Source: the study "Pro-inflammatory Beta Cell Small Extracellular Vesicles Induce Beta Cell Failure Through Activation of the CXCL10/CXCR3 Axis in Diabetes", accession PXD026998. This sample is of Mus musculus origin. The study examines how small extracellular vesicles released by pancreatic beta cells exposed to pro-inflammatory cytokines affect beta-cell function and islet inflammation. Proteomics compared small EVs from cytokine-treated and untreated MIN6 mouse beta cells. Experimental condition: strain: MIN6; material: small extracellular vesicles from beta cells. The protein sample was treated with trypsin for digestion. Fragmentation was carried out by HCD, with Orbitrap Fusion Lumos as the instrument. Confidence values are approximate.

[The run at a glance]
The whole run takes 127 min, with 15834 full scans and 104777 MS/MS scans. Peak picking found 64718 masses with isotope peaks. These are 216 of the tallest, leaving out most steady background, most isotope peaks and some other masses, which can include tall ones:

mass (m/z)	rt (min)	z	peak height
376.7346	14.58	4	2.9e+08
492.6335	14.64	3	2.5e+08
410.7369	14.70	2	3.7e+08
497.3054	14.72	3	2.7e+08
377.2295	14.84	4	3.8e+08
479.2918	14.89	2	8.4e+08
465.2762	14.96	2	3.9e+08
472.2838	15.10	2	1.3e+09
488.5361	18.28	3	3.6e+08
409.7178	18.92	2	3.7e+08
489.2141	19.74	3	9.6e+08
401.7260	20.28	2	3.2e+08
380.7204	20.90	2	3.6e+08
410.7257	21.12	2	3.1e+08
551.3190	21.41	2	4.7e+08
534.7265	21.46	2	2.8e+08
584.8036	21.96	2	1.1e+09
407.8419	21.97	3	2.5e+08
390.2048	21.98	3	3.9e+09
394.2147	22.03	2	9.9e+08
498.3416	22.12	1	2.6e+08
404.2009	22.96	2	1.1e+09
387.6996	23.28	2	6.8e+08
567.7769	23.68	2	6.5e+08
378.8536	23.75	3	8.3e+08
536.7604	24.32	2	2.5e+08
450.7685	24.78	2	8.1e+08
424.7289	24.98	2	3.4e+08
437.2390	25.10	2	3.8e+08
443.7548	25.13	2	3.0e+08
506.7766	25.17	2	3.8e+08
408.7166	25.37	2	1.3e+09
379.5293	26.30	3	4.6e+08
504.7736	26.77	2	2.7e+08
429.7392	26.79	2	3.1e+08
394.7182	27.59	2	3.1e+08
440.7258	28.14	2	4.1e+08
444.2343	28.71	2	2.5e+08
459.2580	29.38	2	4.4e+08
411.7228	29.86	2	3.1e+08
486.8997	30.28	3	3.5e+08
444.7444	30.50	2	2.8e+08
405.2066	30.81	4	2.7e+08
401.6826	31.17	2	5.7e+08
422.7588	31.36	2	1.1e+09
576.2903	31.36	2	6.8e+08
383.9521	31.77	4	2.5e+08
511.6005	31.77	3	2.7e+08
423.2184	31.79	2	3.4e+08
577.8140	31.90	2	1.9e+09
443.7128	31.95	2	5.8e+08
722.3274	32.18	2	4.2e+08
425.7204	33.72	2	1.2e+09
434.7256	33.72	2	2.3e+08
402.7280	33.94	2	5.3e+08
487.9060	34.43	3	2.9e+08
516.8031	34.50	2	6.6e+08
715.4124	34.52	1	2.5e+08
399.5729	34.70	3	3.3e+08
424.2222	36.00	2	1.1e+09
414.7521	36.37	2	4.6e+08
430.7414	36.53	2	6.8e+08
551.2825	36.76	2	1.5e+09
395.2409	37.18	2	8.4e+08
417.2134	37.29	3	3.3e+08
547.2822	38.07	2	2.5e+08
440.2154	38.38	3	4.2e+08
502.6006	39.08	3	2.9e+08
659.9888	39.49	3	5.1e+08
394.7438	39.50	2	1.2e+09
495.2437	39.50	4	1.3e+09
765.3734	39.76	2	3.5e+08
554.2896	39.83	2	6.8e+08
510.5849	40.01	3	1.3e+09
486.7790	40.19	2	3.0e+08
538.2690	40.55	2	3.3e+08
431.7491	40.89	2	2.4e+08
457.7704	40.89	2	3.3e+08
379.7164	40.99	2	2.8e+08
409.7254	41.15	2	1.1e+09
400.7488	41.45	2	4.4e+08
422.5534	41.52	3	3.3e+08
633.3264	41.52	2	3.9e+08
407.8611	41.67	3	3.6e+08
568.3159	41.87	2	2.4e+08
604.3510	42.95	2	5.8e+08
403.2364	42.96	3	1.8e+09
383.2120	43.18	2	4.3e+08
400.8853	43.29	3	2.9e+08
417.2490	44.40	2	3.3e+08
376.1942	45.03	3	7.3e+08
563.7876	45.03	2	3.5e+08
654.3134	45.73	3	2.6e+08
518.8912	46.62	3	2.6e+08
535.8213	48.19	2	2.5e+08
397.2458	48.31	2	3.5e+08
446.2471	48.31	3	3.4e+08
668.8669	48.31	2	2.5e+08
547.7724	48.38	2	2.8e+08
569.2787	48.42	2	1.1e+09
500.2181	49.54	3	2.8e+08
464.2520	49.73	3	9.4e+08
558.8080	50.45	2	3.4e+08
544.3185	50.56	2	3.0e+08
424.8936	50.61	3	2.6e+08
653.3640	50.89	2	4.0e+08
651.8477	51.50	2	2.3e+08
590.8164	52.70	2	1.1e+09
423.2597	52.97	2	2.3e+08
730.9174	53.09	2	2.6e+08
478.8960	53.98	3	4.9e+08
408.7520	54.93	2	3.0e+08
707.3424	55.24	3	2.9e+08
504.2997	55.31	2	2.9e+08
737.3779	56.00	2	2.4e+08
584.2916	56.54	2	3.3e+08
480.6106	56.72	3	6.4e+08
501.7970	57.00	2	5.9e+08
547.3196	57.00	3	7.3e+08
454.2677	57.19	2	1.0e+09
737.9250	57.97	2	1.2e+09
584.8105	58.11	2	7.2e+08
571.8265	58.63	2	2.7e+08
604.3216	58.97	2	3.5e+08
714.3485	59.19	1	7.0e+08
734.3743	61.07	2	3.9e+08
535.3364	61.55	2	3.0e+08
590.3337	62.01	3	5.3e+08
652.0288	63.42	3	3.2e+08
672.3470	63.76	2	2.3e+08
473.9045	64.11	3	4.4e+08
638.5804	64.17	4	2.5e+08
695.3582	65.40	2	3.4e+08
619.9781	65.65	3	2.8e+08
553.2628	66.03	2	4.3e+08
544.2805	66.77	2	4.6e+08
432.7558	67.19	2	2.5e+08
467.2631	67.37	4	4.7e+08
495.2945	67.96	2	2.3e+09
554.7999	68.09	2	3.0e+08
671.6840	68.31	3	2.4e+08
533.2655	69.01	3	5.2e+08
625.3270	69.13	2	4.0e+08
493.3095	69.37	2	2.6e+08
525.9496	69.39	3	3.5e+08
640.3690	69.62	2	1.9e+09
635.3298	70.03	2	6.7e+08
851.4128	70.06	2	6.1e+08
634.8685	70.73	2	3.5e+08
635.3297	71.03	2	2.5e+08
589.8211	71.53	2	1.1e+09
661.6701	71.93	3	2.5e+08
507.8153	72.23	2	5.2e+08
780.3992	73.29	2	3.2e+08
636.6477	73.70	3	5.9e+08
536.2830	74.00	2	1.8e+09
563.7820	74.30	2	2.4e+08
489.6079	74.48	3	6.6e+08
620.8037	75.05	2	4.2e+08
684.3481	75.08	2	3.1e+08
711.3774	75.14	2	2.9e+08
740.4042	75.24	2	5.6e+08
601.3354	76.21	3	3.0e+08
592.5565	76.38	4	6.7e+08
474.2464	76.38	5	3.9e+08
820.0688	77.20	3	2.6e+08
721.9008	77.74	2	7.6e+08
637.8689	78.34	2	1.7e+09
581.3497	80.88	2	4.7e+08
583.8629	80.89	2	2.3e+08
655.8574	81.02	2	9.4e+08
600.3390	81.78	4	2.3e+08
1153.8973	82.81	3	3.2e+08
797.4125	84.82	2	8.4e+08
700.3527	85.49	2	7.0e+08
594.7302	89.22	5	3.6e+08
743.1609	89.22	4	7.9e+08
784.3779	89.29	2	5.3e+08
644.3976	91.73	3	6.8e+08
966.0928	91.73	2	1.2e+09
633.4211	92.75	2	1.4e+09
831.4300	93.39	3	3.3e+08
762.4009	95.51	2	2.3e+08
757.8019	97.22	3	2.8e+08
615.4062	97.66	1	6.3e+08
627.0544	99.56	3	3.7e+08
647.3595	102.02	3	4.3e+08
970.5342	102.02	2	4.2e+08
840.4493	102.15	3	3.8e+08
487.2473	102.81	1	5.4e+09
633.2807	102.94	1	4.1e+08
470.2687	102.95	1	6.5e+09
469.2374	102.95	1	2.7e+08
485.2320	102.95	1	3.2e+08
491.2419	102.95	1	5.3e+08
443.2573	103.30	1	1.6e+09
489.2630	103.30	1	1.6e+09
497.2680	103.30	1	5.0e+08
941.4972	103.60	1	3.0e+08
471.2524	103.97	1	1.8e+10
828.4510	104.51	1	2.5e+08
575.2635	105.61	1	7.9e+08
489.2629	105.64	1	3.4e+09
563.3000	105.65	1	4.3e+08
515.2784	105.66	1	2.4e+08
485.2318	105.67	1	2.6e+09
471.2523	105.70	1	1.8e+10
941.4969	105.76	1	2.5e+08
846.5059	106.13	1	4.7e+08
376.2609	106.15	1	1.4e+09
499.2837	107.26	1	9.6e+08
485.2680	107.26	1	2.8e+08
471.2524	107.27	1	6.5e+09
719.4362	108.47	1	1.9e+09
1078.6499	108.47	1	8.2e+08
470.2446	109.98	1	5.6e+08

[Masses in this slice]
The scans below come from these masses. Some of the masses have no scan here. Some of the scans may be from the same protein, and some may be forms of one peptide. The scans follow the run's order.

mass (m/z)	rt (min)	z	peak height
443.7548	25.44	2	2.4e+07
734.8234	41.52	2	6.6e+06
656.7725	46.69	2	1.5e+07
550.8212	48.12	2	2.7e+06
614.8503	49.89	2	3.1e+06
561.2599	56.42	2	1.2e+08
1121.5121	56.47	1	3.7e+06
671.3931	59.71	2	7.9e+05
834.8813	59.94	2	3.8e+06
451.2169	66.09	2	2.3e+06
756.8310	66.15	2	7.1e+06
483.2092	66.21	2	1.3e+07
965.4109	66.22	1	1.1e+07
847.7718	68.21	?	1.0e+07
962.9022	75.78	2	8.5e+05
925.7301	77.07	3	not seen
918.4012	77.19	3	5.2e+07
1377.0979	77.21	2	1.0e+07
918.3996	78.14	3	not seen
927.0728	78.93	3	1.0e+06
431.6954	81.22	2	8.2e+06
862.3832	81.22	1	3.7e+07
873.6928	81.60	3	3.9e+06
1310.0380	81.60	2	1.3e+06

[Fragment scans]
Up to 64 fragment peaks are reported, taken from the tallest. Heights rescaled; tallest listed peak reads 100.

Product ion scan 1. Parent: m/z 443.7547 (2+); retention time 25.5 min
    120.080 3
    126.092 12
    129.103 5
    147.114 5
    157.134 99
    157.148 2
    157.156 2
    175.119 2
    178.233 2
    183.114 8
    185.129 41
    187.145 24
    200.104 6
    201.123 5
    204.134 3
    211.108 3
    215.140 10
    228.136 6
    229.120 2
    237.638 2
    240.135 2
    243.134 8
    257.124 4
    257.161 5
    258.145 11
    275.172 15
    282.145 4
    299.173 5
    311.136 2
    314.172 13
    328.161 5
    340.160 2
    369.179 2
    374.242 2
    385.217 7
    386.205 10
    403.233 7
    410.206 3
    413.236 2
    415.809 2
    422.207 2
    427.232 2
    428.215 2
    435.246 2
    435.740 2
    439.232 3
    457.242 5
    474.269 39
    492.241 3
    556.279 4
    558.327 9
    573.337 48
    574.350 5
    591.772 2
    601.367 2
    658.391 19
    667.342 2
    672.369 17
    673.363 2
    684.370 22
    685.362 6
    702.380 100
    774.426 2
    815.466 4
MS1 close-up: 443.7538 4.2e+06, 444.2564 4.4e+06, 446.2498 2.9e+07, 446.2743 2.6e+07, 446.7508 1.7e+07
Ion assignments:
- 147.114: y1 +K
- 275.172: y2 +Q
- 403.233: y3 +Q
- 474.269: y4 +A
- 237.638: y4++
- 573.337: y5 +V
- 702.380: y6 +E
- 815.466: y7 +L
- 185.129: b2 +AL
- 314.172: b3 +E
- 129.103: y1-H2O
- 257.161: y2-H2O
- 258.145: y2-NH3
- 386.205: y3-NH3
- 457.242: y4-NH3
- 684.370: y6-H2O
- 157.134: a2
- 435.246: precursor-NH3++
- 200.104: internal AQ
- 201.123: internal EV-CO
- 211.108: internal EV-H2O
- 215.140: internal LE-CO
- 229.120: internal EV
- 243.134: internal LE
- 257.124: internal QQ
- 299.173: internal VAQ
- 328.161: internal AQQ
- 427.232: internal VAQQ
- 428.215: internal EVAQ
Best hit: ALEVAQQK
ID confidence: very high, 99%

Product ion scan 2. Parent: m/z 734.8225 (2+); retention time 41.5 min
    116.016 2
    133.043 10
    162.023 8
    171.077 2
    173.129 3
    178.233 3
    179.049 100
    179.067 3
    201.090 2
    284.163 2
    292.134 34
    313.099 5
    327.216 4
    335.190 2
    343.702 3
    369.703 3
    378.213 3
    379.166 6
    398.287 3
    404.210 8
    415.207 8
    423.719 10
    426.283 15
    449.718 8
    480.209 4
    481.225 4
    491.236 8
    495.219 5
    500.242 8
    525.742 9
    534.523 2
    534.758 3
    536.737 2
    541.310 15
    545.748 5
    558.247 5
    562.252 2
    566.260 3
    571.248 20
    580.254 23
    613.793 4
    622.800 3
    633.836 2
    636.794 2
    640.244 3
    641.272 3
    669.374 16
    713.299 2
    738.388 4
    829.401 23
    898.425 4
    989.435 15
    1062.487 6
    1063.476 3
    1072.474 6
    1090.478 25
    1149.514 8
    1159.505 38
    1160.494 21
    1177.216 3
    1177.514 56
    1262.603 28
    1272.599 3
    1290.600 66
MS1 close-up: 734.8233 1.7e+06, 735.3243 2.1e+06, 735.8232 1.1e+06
Ion assignments:
- 179.049: y1 +C[Carbamidomethyl]
- 292.134: y2 +I
- 379.166: y3 +S
- 480.209: y4 +T
- 640.244: y5 +C[Carbamidomethyl]
- 327.216: b3 +RGI
- 426.283: b4 +V
- 541.310: b5 +D
- 669.374: b6 +Q
- 335.190: b6++
- 829.401: b7 +C[Carbamidomethyl]
- 415.207: b7++
- 989.435: b8 +C[Carbamidomethyl]
- 495.219: b8++
- 1090.478: b9 +T
- 545.748: b9++
- 1177.514: b10 +S
- 1290.600: b11 +I
- 1072.474: b9-H2O
- 536.737: b9-H2O++
- 1159.505: b10-H2O
- 1160.494: b10-NH3
- 580.254: b10-H2O++
- 1272.599: b11-H2O
- 636.794: b11-H2O++
- 398.287: a4
- 1062.487: a9
- 1149.514: a10
- 1262.603: a11
- 133.043: imm C(cam)
Best hit: RGIVDQC[Carbamidomethyl]C[Carbamidomethyl]TSIC[Carbamidomethyl]
ID confidence: very high, 99%

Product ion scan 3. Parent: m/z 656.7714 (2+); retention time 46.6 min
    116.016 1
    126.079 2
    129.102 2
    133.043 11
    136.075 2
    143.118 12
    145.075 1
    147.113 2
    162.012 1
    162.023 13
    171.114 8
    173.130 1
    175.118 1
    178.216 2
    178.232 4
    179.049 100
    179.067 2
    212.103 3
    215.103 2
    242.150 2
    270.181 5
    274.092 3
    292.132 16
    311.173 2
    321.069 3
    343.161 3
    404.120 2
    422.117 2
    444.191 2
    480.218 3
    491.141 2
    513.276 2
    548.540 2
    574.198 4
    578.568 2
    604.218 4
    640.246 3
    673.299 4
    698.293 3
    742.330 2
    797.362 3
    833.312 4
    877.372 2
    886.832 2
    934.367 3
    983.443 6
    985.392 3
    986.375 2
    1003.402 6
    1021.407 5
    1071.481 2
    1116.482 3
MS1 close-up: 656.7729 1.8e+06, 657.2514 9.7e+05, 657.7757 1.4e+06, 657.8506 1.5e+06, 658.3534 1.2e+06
Compared with scan 2, this peptide measures about 156.10 Da lighter. Recurring here: scan 2's y1, y2, y4 and y5. Moved by the same mass: scan 2's b3 to 171.114 (b2 here), b4 to 270.181 (b3 here), b6 to 513.276 (b5 here), b7 to 673.299 (b6 here), b9 to 934.367 (b8 here).
Ion assignments:
- 179.049: y1 +C[Carbamidomethyl]
- 292.132: y2 +I
- 480.218: y4 +TS
- 640.246: y5 +C[Carbamidomethyl]
- 171.114: b2 +GI
- 270.181: b3 +V
- 513.276: b5 +DQ
- 673.299: b6 +C[Carbamidomethyl]
- 934.367: b8 +C[Carbamidomethyl]T
- 1021.407: b9 +S
- 1003.402: b9-H2O
- 1116.482: b10-H2O
- 143.118: a2
- 215.103: internal VD
- 321.069: internal C[Carbamidomethyl]C[Carbamidomethyl]
- 343.161: internal VDQ
- 422.117: internal C[Carbamidomethyl]C[Carbamidomethyl]T
- 133.043: imm C(cam)
Best hit: GIVDQC[Carbamidomethyl]C[Carbamidomethyl]TSIC[Carbamidomethyl]
ID confidence: very high, 99%

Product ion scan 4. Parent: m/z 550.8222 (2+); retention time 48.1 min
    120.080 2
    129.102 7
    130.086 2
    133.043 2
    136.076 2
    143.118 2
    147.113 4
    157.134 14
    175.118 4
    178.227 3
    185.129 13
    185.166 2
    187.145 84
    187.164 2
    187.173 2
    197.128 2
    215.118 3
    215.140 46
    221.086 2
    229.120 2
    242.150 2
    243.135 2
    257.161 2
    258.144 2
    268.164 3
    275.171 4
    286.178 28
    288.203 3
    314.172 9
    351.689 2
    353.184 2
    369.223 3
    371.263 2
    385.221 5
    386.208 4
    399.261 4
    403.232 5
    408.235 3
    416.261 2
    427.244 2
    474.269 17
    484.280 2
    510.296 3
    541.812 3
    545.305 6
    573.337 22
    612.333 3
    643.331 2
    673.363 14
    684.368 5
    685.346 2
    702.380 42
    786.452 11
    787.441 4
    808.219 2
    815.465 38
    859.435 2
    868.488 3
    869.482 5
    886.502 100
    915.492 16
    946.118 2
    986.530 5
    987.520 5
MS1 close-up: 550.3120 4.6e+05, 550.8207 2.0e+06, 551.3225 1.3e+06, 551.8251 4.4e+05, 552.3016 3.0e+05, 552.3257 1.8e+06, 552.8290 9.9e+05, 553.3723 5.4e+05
Against scan 1, the neutral mass is about 214.13 Da heavier. The peaks in common include scan 1's y1, y2, y3, y4, y5, y6 and y7. Shifted by that mass: scan 1's b2 to 399.261 (b4 here).
Ion assignments:
- 147.113: y1 +K
- 275.171: y2 +Q
- 403.232: y3 +Q
- 474.269: y4 +A
- 573.337: y5 +V
- 702.380: y6 +E
- 815.465: y7 +L
- 408.235: y7++
- 886.502: y8 +A
- 215.140: b2 +TL
- 286.178: b3 +A
- 399.261: b4 +L
- 129.102: y1-H2O
- 130.086: y1-NH3
- 257.161: y2-H2O
- 258.144: y2-NH3
- 385.221: y3-H2O
- 386.208: y3-NH3
- 684.368: y6-H2O
- 868.488: y8-H2O
- 869.482: y8-NH3
- 197.128: b2-H2O
- 268.164: b3-H2O
- 510.296: b5-H2O
- 187.145: a2
- 541.812: precursor-H2O++
- 157.134: internal LA-CO
- 185.129: internal LA
- 229.120: internal EV
- 243.135: internal LE
- 314.172: internal ALE
Best hit: TLALEVAQQK
ID confidence: very high, 99%

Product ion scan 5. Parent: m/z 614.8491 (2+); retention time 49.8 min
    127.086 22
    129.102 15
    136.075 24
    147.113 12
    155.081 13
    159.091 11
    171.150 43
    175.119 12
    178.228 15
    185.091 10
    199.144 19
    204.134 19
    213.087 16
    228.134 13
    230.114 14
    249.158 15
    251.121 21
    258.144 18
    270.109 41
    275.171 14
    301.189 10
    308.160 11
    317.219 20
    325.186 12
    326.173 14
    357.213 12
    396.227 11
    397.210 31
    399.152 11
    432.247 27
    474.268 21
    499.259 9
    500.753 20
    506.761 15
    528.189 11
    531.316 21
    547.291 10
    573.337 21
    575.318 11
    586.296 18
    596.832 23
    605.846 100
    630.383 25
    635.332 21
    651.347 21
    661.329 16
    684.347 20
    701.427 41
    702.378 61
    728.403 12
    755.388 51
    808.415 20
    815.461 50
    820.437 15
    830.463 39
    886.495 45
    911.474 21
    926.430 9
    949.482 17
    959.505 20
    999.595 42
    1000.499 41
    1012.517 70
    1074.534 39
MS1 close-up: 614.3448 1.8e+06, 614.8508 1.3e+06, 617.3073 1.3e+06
Compared with scan 4, the neutral mass is about 128.05 Da heavier. Shared peaks include scan 4's y1, y2, y4, y5, y6, y7 and y8.
Ion assignments:
- 147.113: y1 +K
- 275.171: y2 +Q
- 474.268: y4 +AQ
- 573.337: y5 +V
- 702.378: y6 +E
- 815.461: y7 +L
- 886.495: y8 +A
- 230.114: b2 +QT
- 129.102: y1-H2O
- 258.144: y2-NH3
- 213.087: b2-NH3
- 325.186: b3-H2O
- 326.173: b3-NH3
- 396.227: b4-H2O
- 397.210: b4-NH3
- 605.846: precursor-H2O++
Best hit: QTLALEVAQQK
ID confidence: very high, 99%

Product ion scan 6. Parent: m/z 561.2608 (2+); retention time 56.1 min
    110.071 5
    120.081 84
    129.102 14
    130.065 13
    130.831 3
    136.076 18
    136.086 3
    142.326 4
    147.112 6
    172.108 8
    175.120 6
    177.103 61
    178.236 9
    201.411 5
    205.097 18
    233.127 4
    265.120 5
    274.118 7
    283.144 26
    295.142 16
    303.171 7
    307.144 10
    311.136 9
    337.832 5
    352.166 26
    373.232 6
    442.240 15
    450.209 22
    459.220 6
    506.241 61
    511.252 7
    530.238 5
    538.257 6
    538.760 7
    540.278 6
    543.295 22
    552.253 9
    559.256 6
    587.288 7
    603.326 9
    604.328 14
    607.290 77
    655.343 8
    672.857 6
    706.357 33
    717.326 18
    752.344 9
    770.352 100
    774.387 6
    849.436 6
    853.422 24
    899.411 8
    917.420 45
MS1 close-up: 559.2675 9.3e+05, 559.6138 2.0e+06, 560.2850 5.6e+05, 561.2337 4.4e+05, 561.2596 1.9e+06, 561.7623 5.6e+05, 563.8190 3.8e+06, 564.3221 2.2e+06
Ion assignments:
- 175.120: y1 +R
- 506.241: y4 +PM[Oxidation]S
- 607.290: y5 +T
- 770.352: y6 +Y
- 917.420: y7 +F
- 459.220: y7++
- 205.097: b2 +GF
- 352.166: b3 +F
- 442.240: y4-CH4SO
- 295.142: y5-H2O++
- 706.357: y6-CH4SO
- 752.344: y6-H2O
- 853.422: y7-CH4SO
- 899.411: y7-H2O
- 450.209: y7-H2O++
- 177.103: a2
- 552.253: precursor-H2O++
- 265.120: internal YT
- 559.256: internal FFYT
- 120.081: imm F
- 136.076: imm Y
Best hit: GFFYTPM[Oxidation]SR
ID confidence: very high, 99%

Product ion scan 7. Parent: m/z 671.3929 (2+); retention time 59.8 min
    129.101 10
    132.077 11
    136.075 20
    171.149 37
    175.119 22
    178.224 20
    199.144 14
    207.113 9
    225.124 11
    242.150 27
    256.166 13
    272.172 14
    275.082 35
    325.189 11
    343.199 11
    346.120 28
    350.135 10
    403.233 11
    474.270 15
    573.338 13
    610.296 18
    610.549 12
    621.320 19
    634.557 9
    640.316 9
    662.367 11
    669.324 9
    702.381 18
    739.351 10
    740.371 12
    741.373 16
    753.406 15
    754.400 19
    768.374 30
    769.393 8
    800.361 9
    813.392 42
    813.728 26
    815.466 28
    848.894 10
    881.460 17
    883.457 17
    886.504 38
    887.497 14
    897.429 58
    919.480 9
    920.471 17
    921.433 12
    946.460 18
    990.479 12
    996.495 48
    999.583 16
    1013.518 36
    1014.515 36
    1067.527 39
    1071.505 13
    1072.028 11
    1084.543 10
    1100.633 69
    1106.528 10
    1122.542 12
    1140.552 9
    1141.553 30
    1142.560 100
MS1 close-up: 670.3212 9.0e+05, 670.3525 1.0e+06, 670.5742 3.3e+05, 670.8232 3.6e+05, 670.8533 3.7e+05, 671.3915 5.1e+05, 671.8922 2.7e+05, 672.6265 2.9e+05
Relative to scan 5, the neutral mass is about 113.09 Da heavier. Recurring here: scan 5's y4, y5, y6, y7 and y8. Moved by the same mass: that scan's b2 to 343.199 (b3 here).
Ion assignments:
- 403.233: y3 +QQK
- 474.270: y4 +A
- 573.338: y5 +V
- 702.381: y6 +E
- 815.466: y7 +L
- 886.504: y8 +A
- 999.583: y9 +L
- 1100.633: y10 +T
- 242.150: b2 +LQ
- 343.199: b3 +T
- 129.101: y1-H2O
- 225.124: b2-NH3
- 325.189: b3-H2O
Best hit: LQTLALEVAQQK
ID confidence: very high, 99%

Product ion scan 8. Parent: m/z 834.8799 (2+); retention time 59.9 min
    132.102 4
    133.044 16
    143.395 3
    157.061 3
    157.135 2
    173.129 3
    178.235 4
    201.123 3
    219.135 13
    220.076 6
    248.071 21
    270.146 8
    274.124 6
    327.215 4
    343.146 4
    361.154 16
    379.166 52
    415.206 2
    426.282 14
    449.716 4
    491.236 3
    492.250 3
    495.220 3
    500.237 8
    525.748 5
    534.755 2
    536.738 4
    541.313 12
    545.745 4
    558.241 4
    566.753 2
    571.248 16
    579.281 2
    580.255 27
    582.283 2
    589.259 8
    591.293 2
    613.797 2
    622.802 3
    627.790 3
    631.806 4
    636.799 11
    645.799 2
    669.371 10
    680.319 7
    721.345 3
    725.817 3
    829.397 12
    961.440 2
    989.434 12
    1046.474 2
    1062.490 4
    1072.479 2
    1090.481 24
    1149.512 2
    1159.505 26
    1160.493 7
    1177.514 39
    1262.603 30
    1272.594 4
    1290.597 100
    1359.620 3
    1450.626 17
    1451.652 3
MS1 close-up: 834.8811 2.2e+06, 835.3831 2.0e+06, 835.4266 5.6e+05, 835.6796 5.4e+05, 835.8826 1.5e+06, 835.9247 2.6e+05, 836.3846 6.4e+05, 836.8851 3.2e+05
Relative to scan 2, the neutral mass is about 200.11 Da heavier. Recurring here: scan 2's b7, b7++, b8, b8++, b9, b9++, b10 and b11. Moved by the same mass: scan 2's y1 to 379.166 (y3 here), y2 to 492.250 (y4 here), y3 to 579.281 (y5 here).
Ion assignments:
- 132.102: y1 +L
- 219.135: y2 +S
- 379.166: y3 +C[Carbamidomethyl]
- 492.250: y4 +I
- 579.281: y5 +S
- 327.215: b3 +RGI
- 426.282: b4 +V
- 541.313: b5 +D
- 669.371: b6 +Q
- 829.397: b7 +C[Carbamidomethyl]
- 415.206: b7++
- 989.434: b8 +C[Carbamidomethyl]
- 495.220: b8++
- 1090.481: b9 +T
- 545.745: b9++
- 1177.514: b10 +S
- 589.259: b10++
- 1290.597: b11 +I
- 645.799: b11++
- 1450.626: b12 +C[Carbamidomethyl]
- 725.817: b12++
- 201.123: y2-H2O
- 361.154: y3-H2O
- 1072.479: b9-H2O
- 536.738: b9-H2O++
- 1159.505: b10-H2O
- 1160.493: b10-NH3
- 580.255: b10-H2O++
- 1272.594: b11-H2O
- 636.799: b11-H2O++
- 961.440: a8
- 1062.490: a9
- 1149.512: a10
- 1262.603: a11
- 220.076: internal C[Carbamidomethyl]S-CO
- 248.071: internal C[Carbamidomethyl]S
- 274.124: internal IC[Carbamidomethyl]
- 133.044: imm C(cam)
Best hit: RGIVDQC[Carbamidomethyl]C[Carbamidomethyl]TSIC[Carbamidomethyl]SL
ID confidence: very high, 99%

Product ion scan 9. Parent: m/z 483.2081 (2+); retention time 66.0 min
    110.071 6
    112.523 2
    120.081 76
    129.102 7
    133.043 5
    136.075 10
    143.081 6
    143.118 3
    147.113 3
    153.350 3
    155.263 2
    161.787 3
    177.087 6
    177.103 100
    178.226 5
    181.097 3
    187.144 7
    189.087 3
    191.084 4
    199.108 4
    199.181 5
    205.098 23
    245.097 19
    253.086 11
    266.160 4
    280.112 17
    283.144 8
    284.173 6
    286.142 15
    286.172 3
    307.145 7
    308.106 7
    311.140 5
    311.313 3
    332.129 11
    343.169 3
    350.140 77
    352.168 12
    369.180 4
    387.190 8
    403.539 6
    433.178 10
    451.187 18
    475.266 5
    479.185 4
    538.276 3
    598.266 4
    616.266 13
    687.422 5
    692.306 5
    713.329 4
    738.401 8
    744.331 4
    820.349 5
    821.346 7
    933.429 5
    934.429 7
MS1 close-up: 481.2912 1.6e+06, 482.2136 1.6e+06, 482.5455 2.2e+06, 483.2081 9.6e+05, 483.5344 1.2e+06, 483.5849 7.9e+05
Compared with scan 6, the neutral mass is about 156.11 Da lighter. Recurring here: that scan's b2 and b3. Shifted by that mass: that scan's y4 to 350.140 (y3 here), y5 to 451.187 (y4 here).
Ion assignments:
- 253.086: y2 +M[Oxidation]S
- 350.140: y3 +P
- 451.187: y4 +T
- 205.098: b2 +GF
- 352.168: b3 +F
- 713.329: b6 +YTP
- 189.087: y2-CH4SO
- 286.142: y3-CH4SO
- 332.129: y3-H2O
- 387.190: y4-CH4SO
- 433.178: y4-H2O
- 598.266: b5-H2O
- 177.103: a2
- 181.097: internal TP-H2O
- 199.108: internal TP
- 245.097: internal PM[Oxidation]
- 283.144: internal FY-CO
- 311.140: internal FY
- 120.081: imm F
- 136.075: imm Y
Best hit: GFFYTPM[Oxidation]S
ID confidence: very high, 99%

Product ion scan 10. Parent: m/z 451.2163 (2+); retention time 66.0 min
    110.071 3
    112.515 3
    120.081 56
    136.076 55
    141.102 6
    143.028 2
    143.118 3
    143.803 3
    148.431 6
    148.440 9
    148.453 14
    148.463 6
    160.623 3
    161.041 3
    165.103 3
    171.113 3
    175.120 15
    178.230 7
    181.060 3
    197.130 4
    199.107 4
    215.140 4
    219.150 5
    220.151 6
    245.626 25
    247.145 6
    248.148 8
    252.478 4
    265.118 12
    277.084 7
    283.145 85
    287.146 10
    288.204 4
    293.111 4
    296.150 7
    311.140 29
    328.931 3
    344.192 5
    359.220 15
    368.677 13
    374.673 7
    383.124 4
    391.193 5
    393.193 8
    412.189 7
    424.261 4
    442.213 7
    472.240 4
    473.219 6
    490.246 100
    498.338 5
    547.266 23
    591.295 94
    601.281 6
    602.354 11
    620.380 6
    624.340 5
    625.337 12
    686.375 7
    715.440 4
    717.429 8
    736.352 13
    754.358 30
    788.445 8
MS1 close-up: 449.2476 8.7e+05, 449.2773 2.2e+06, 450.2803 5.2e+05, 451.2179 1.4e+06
Ion assignments:
- 175.120: y1 +R
- 393.193: y3 +MS
- 490.246: y4 +P
- 245.626: y4++
- 591.295: y5 +T
- 296.150: y5++
- 754.358: y6 +Y
- 311.140: b2 +FY
- 412.189: b3 +T
- 472.240: y4-H2O
- 473.219: y4-NH3
- 287.146: y5-H2O++
- 736.352: y6-H2O
- 368.677: y6-H2O++
- 283.145: a2
- 442.213: precursor-H2O++
- 171.113: internal TP-CO
- 199.107: internal TP
- 265.118: internal YT
- 120.081: imm F
- 136.076: imm Y
Best hit: FYTPMSR
ID confidence: high, 95%

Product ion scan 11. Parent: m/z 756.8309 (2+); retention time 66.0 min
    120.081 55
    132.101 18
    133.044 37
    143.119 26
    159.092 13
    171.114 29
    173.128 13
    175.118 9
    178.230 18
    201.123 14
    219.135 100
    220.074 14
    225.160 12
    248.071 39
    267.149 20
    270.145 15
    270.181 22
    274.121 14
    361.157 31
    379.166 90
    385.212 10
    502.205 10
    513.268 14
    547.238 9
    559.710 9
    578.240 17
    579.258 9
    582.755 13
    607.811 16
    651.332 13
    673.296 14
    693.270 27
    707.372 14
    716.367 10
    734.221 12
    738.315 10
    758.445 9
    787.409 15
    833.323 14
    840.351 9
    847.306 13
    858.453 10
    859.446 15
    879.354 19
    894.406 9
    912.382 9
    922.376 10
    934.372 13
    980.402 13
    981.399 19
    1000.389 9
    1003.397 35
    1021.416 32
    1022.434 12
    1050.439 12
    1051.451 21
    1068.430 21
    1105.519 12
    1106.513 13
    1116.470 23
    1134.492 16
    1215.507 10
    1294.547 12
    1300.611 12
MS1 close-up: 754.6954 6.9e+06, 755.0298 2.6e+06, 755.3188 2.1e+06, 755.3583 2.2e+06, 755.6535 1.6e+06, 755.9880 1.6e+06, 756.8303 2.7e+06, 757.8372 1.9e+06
Compared with scan 8, the neutral mass is about 156.10 Da lighter. Recurring here: that scan's y1, y2 and y3. Shifted by that mass: scan 8's b3 to 171.114 (b2 here), b4 to 270.181 (b3 here), b5 to 385.212 (b4 here), b6 to 513.268 (b5 here), b7 to 673.296 (b6 here).
Ion assignments:
- 132.101: y1 +L
- 219.135: y2 +S
- 379.166: y3 +C[Carbamidomethyl]
- 840.351: y7
- 1000.389: y8 +C[Carbamidomethyl]
- 171.114: b2 +GI
- 270.181: b3 +V
- 385.212: b4 +D
- 513.268: b5 +Q
- 673.296: b6 +C[Carbamidomethyl]
- 833.323: b7 +C[Carbamidomethyl]
- 934.372: b8 +T
- 1021.416: b9 +S
- 1134.492: b10 +I
- 1294.547: b11 +C[Carbamidomethyl]
- 201.123: y2-H2O
- 361.157: y3-H2O
- 1003.397: b9-H2O
- 1116.470: b10-H2O
- 143.119: a2
- 220.074: internal C[Carbamidomethyl]S-CO
- 248.071: internal C[Carbamidomethyl]S
- 274.121: internal IC[Carbamidomethyl]
- 133.044: imm C(cam)
Best hit: GIVDQC[Carbamidomethyl]C[Carbamidomethyl]TSIC[Carbamidomethyl]SL
ID confidence: very high, 99%

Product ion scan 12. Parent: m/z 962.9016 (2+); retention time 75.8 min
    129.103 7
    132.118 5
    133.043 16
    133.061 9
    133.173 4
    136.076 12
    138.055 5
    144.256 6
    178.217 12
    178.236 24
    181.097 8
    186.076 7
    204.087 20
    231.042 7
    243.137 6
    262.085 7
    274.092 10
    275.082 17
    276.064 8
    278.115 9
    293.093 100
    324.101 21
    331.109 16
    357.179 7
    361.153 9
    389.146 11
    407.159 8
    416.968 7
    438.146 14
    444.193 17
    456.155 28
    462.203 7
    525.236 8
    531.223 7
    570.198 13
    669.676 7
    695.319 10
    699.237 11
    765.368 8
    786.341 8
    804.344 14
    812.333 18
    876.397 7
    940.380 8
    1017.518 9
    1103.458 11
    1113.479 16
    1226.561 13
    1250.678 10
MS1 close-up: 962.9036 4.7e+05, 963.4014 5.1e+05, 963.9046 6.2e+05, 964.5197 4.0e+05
Ion assignments:
- 133.061: y1 +N
- 293.093: y2 +C[Carbamidomethyl]
- 456.155: y3 +Y
- 570.198: y4 +N
- 699.237: y5 +E
- 812.333: y6 +L
- 940.380: y7 +Q
- 1103.458: y8 +Y
- 262.085: b2 +C[Carbamidomethyl]T
- 462.203: b4 +SI
- 1113.479: b9
- 1226.561: b10 +L
- 275.082: y2-H2O
- 276.064: y2-NH3
- 438.146: y3-H2O
- 331.109: b3-H2O
- 444.193: b4-H2O
- 804.344: b7-H2O
- 133.043: a1
- 243.137: internal LE
- 278.115: internal NY
- 324.101: internal YC[Carbamidomethyl]
- 357.179: internal LEN
- 361.153: internal SIC[Carbamidomethyl]
- 389.146: internal ENY-H2O
- 407.159: internal ENY
- 136.076: imm Y
Best hit: C[Carbamidomethyl]TSIC[Carbamidomethyl]SLYQLENYC[Carbamidomethyl]N
ID confidence: very high, 99%

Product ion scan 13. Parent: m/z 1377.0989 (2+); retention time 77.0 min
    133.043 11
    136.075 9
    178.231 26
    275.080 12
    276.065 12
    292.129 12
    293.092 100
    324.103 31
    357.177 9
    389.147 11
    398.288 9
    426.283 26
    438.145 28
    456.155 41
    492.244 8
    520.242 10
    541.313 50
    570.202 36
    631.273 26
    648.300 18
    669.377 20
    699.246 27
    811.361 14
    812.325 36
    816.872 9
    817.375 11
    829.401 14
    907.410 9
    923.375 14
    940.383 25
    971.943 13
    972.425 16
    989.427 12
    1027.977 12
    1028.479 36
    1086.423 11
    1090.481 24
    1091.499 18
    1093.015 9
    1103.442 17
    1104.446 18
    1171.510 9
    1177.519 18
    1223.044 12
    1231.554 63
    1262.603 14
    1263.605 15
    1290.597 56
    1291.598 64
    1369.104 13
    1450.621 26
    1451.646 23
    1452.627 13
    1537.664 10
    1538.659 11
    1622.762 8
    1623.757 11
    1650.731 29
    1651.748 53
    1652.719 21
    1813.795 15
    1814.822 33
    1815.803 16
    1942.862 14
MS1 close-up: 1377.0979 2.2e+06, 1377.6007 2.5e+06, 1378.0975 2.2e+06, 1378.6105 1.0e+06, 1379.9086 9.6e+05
Relative to scan 12, the neutral mass is about 828.39 Da heavier. Recurring here: that scan's y2, y3, y4, y5, y6, y7 and y8. Shifted by that mass: that scan's b2 to 1090.481 (b9 here), b4 to 1290.597 (b11 here).
Ion assignments:
- 293.092: y2 +C[Carbamidomethyl]N
- 456.155: y3 +Y
- 570.202: y4 +N
- 699.246: y5 +E
- 812.325: y6 +L
- 940.383: y7 +Q
- 1103.442: y8 +Y
- 426.283: b4
- 541.313: b5 +D
- 669.377: b6 +Q
- 829.401: b7 +C[Carbamidomethyl]
- 989.427: b8 +C[Carbamidomethyl]
- 1090.481: b9 +T
- 1177.519: b10 +S
- 1290.597: b11 +I
- 1450.621: b12 +C[Carbamidomethyl]
- 1537.664: b13 +S
- 1650.731: b14 +L
- 1813.795: b15 +Y
- 907.410: b15++
- 1027.977: b17++ +QL
- 275.080: y2-H2O
- 276.065: y2-NH3
- 438.145: y3-H2O
- 923.375: y7-NH3
- 1086.423: y8-NH3
- 816.872: b14-H2O++
- 817.375: b14-NH3++
- 398.288: a4
- 1262.603: a11
- 292.129: internal YQ
- 324.103: internal YC[Carbamidomethyl]
- 357.177: internal LEN
- 492.244: internal SLYQ
- 520.242: internal LENY
- 133.043: imm C(cam)
- 136.075: imm Y
- 1104.446: y8 M+1
- 1263.605: a11 M+1
- 1291.598: b11 M+1
- 1538.659: b13 M+1
- 1651.748: b14 M+1
Best hit: RGIVDQC[Carbamidomethyl]C[Carbamidomethyl]TSIC[Carbamidomethyl]SLYQLENYC[Carbamidomethyl]N
ID confidence: very high, 99%

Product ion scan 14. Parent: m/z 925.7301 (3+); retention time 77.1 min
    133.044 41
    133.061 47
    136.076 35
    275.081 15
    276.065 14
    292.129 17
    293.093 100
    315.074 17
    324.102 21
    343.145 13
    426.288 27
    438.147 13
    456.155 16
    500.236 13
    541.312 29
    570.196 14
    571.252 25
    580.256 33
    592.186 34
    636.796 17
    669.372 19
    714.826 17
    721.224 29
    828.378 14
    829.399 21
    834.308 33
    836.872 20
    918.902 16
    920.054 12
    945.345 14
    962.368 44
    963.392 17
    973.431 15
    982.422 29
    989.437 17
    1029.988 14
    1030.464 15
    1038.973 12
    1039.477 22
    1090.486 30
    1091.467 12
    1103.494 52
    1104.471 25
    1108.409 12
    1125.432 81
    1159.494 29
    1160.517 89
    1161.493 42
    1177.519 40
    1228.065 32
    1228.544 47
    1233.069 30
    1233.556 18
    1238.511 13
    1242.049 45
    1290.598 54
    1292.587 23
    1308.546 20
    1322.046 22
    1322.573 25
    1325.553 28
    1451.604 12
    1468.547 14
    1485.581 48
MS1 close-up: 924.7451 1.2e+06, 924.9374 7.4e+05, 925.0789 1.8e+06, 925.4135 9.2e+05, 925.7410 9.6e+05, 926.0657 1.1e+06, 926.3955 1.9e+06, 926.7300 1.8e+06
Against scan 13, this peptide measures about 21.99 Da heavier. Shared peaks include scan 13's b7, b8, b9, b10, b11, y2, y3 and y4. Moved by the same mass: scan 13's y5 to 721.224, y6 to 834.308, y7 to 962.368, y8 to 1125.432.
Ion assignments:
- 133.061: y1 +N
- 293.093: y2 +C[Carbamidomethyl]
- 456.155: y3 +Y
- 570.196: y4 +N
- 721.224: y5 +E[Cation:Na]
- 834.308: y6 +L
- 962.368: y7 +Q
- 1125.432: y8 +Y
- 1238.511: y9 +L
- 1325.553: y10 +S
- 1485.581: y11 +C[Carbamidomethyl]
- 426.288: b4
- 541.312: b5 +D
- 669.372: b6 +Q
- 829.399: b7 +C[Carbamidomethyl]
- 989.437: b8 +C[Carbamidomethyl]
- 1090.486: b9 +T
- 1177.519: b10 +S
- 1290.598: b11 +I
- 1103.494: b18++
- 1160.517: b19++ +N
- 1242.049: b20++ +Y
- 1322.046: b21++ +C[Carbamidomethyl]
- 275.081: y2-H2O
- 276.065: y2-NH3
- 438.147: y3-H2O
- 945.345: y7-NH3
- 1108.409: y8-NH3
- 1468.547: y11-NH3
- 1159.494: b10-H2O
- 580.256: b10-H2O++
- 636.796: b11-H2O++
- 920.054: precursor-NH3+++
- 292.129: internal YQ
- 324.102: internal YC[Carbamidomethyl]
- 133.044: imm C(cam)
- 136.076: imm Y
Best hit: RGIVDQC[Carbamidomethyl]C[Carbamidomethyl]TSIC[Carbamidomethyl]SLYQLENYC[Carbamidomethyl]N with a sodium ion in place of a proton (+21.982 Da); the site is not settled
ID confidence: high, 90%

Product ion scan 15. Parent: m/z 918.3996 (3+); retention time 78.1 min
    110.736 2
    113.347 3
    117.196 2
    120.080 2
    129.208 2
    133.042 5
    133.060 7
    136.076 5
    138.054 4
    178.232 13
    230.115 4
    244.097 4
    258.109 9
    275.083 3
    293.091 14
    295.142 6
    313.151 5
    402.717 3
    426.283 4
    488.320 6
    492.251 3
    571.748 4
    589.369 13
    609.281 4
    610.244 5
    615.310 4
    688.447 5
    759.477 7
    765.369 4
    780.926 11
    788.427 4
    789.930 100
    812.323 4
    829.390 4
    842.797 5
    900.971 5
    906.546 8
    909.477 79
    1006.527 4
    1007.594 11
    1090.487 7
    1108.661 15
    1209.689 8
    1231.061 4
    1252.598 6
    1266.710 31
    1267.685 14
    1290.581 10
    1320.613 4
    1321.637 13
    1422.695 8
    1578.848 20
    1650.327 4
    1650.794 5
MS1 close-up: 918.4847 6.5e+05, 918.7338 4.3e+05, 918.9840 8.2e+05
The same neutral mass as scan 13, in a different charge state. Recurring here: that scan's b4, b7, b9, b11, y2 and y6.
Ion assignments:
- 133.060: y1 +N
- 293.091: y2 +C[Carbamidomethyl]
- 812.323: y6
- 426.283: b4
- 829.390: b7 +DQC[Carbamidomethyl]
- 1090.487: b9 +C[Carbamidomethyl]T
- 1290.581: b11 +SI
- 1231.061: b20++
- 275.083: y2-H2O
- 133.042: imm C(cam)
- 136.076: imm Y
Best hit: RGIVDQC[Carbamidomethyl]C[Carbamidomethyl]TSIC[Carbamidomethyl]SLYQLENYC[Carbamidomethyl]N
ID confidence: high, 90%

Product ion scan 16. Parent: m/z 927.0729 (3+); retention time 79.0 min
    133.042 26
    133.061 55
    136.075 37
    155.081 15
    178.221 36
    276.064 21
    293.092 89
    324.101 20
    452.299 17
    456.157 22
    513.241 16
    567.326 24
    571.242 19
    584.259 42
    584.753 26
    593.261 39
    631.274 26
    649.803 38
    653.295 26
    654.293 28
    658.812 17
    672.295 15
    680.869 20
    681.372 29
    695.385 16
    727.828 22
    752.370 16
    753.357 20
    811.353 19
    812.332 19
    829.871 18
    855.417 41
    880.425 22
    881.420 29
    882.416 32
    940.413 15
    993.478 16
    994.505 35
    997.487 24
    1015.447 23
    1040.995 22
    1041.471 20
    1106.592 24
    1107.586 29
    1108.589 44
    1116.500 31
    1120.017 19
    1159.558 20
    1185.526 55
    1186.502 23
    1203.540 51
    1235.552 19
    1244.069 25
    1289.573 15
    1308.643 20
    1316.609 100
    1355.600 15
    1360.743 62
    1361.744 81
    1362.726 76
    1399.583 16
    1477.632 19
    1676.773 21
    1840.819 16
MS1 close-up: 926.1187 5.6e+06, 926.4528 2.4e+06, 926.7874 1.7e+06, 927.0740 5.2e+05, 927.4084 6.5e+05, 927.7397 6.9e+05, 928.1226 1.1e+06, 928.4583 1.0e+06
Compared with scan 13, the neutral mass is about 26.01 Da heavier. The peaks in common include that scan's y2, y3 and y6. Moved by the same mass: scan 13's b4 to 452.299, b5 to 567.326, b6 to 695.385, b7 to 855.417, b8 to 1015.447.
Ion assignments:
- 133.061: y1 +N
- 293.092: y2 +C[Carbamidomethyl]
- 456.157: y3 +Y
- 812.332: y6 +LEN
- 452.299: b4
- 567.326: b5 +D
- 695.385: b6 +Q
- 855.417: b7 +C[Carbamidomethyl]
- 1015.447: b8 +C[Carbamidomethyl]
- 1116.500: b9 +T
- 1203.540: b10 +S
- 1316.609: b11 +I
- 658.812: b11++
- 1676.773: b14 +C[Carbamidomethyl]SL
- 1040.995: b17++ +YQL
- 1244.069: b20++ +ENY
- 276.064: y2-NH3
- 1185.526: b10-H2O
- 1186.502: b10-NH3
- 593.261: b10-H2O++
- 649.803: b11-H2O++
- 829.871: b14-H2O++
- 1235.552: b20-NH3++
- 324.101: internal YC[Carbamidomethyl]
- 133.042: imm C(cam)
- 136.075: imm Y
Best hit: [Delta:H(2)C(2)]-RGIVDQC[Carbamidomethyl]C[Carbamidomethyl]TSIC[Carbamidomethyl]SLYQLENYC[Carbamidomethyl]N
ID confidence: moderate, 70%

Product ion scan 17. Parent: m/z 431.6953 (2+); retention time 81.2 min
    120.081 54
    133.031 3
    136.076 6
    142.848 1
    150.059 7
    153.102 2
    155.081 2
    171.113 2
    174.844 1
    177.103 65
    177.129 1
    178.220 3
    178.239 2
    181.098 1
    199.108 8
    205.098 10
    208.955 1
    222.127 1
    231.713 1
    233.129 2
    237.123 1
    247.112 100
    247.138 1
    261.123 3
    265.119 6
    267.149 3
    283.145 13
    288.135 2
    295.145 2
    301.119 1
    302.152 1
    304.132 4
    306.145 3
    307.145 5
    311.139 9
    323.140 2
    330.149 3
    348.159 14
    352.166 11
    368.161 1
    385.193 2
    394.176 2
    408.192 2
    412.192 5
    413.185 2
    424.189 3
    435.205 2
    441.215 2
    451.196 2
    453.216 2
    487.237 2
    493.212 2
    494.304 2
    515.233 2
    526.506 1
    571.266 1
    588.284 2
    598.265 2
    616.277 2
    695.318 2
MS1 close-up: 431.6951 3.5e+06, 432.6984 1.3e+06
Compared with scan 9, this peptide measures about 103.03 Da lighter. Recurring here: scan 9's b2 and b3. Moved by the same mass: scan 9's y2 to 150.059 (y1 here), y3 to 247.112 (y2 here), y4 to 348.159 (y3 here).
Ion assignments:
- 150.059: y1 +M
- 247.112: y2 +P
- 348.159: y3 +T
- 205.098: b2 +GF
- 352.166: b3 +F
- 515.233: b4 +Y
- 616.277: b5 +T
- 330.149: y3-H2O
- 493.212: y4-H2O
- 598.265: b5-H2O
- 695.318: b6-H2O
- 177.103: a2
- 487.237: a4
- 588.284: a5
- 171.113: internal TP-CO
- 181.098: internal TP-H2O
- 199.108: internal TP
- 237.123: internal YT-CO
- 265.119: internal YT
- 267.149: internal FF-CO
- 283.145: internal FY-CO
- 295.145: internal FF
- 311.139: internal FY
- 120.081: imm F
- 136.076: imm Y
Best hit: GFFYTPM
ID confidence: high, 90%

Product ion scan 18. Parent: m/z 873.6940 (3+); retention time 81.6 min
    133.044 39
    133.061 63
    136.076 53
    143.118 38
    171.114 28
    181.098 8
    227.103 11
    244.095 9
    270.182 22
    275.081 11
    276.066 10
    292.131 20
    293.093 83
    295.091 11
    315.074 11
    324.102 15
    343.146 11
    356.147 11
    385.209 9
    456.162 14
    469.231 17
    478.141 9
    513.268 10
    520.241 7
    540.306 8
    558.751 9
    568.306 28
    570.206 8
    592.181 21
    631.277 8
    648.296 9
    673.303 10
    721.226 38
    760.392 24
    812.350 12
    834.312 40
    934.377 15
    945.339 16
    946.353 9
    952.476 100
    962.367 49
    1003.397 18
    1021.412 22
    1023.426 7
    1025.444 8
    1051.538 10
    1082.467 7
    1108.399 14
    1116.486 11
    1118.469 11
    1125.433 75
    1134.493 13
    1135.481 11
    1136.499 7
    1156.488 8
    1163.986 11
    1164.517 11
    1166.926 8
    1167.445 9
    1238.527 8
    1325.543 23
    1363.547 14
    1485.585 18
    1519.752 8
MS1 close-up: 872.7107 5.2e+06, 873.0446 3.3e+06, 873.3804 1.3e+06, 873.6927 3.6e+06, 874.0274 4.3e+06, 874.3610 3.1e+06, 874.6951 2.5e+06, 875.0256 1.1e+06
Relative to scan 14, the neutral mass is about 156.11 Da lighter. The peaks in common include scan 14's y4, y5, y6, y7, y8, y9, y10 and y11. Moved by the same mass: scan 14's b4 to 270.182 (b3 here), b5 to 385.209 (b4 here), b6 to 513.268 (b5 here), b7 to 673.303 (b6 here), b9 to 934.377 (b8 here).
Ion assignments:
- 133.061: y1 +N
- 293.093: y2 +C[Carbamidomethyl]
- 456.162: y3 +Y
- 570.206: y4 +N
- 721.226: y5 +E[Cation:Na]
- 834.312: y6 +L
- 962.367: y7 +Q
- 1125.433: y8 +Y
- 1238.527: y9 +L
- 1325.543: y10 +S
- 1485.585: y11 +C[Carbamidomethyl]
- 171.114: b2 +GI
- 270.182: b3 +V
- 385.209: b4 +D
- 513.268: b5 +Q
- 673.303: b6 +C[Carbamidomethyl]
- 934.377: b8 +C[Carbamidomethyl]T
- 1021.412: b9 +S
- 1134.493: b10 +I
- 275.081: y2-H2O
- 276.066: y2-NH3
- 945.339: y7-NH3
- 1108.399: y8-NH3
- 1003.397: b9-H2O
- 1116.486: b10-H2O
- 1363.547: b12-H2O
- 143.118: a2
- 244.095: internal DQ
- 292.131: internal YQ
- 324.102: internal YC[Carbamidomethyl]
- 133.044: imm C(cam)
- 136.076: imm Y
Best hit: GIVDQC[Carbamidomethyl]C[Carbamidomethyl]TSIC[Carbamidomethyl]SLYQLENYC[Carbamidomethyl]N and a sodium ion in place of a proton (+21.982 Da), position not fixed by the fragments
ID confidence: high, 90%

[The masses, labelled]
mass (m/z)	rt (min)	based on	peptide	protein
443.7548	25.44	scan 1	ALEVAQQK	Ins2
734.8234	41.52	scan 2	RGIVDQC[Carbamidomethyl]C[Carbamidomethyl]TSIC[Carbamidomethyl]	Ins2 (or a close relative)
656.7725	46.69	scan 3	GIVDQC[Carbamidomethyl]C[Carbamidomethyl]TSIC[Carbamidomethyl]	Ins2 (or a close relative)
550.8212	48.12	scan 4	TLALEVAQQK	Ins2
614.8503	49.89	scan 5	QTLALEVAQQK	Ins2
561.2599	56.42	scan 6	GFFYTPM[Oxidation]SR	Ins2
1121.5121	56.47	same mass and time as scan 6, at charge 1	GFFYTPM[Oxidation]SR	Ins2
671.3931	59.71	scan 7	LQTLALEVAQQK	Ins2
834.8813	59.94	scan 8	RGIVDQC[Carbamidomethyl]C[Carbamidomethyl]TSIC[Carbamidomethyl]SL	Ins2 (or a close relative)
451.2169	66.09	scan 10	FYTPMSR	Ins2
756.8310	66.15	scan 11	GIVDQC[Carbamidomethyl]C[Carbamidomethyl]TSIC[Carbamidomethyl]SL	Ins2 (or a close relative)
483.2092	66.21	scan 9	GFFYTPM[Oxidation]S	Ins2
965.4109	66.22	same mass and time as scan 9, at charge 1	GFFYTPM[Oxidation]S	Ins2
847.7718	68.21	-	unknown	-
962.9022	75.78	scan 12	C[Carbamidomethyl]TSIC[Carbamidomethyl]SLYQLENYC[Carbamidomethyl]N	Ins2 (or a close relative)
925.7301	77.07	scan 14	RGIVDQC[Carbamidomethyl]C[Carbamidomethyl]TSIC[Carbamidomethyl]SLYQLENYC[Carbamidomethyl]N + a sodium ion in place of a proton (+21.982 Da) (site open)	Ins2 (or a close relative)
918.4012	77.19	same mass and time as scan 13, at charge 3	RGIVDQC[Carbamidomethyl]C[Carbamidomethyl]TSIC[Carbamidomethyl]SLYQLENYC[Carbamidomethyl]N	Ins2 (or a close relative)
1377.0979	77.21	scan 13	RGIVDQC[Carbamidomethyl]C[Carbamidomethyl]TSIC[Carbamidomethyl]SLYQLENYC[Carbamidomethyl]N	Ins2 (or a close relative)
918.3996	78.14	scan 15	RGIVDQC[Carbamidomethyl]C[Carbamidomethyl]TSIC[Carbamidomethyl]SLYQLENYC[Carbamidomethyl]N	Ins2 (or a close relative)
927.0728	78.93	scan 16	[Delta:H(2)C(2)]-RGIVDQC[Carbamidomethyl]C[Carbamidomethyl]TSIC[Carbamidomethyl]SLYQLENYC[Carbamidomethyl]N (uncertain)	Ins2 (or a close relative), if the peptide is right
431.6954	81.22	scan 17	GFFYTPM	Ins2
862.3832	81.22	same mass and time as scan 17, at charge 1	GFFYTPM	Ins2
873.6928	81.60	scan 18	GIVDQC[Carbamidomethyl]C[Carbamidomethyl]TSIC[Carbamidomethyl]SLYQLENYC[Carbamidomethyl]N plus a sodium ion in place of a proton (+21.982 Da), site not determined	Ins2 (or a close relative)
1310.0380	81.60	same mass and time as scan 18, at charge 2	GIVDQC[Carbamidomethyl]C[Carbamidomethyl]TSIC[Carbamidomethyl]SLYQLENYC[Carbamidomethyl]N plus a sodium ion in place of a proton (+21.982 Da), site not determined	Ins2 (or a close relative)

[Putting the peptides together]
- Scans 1, 2, 3, 4, 5, 6, 7, 8, 9, 10, 11, 12, 13, 14, 15, 17 and 18: 15 peptides of Insulin-2 (Ins2, P01326). These scans cover residues 47-55 and 77-110 of its 110 residues. 7 of the peptides could also come from a close relative. Scan 16 may belong here too.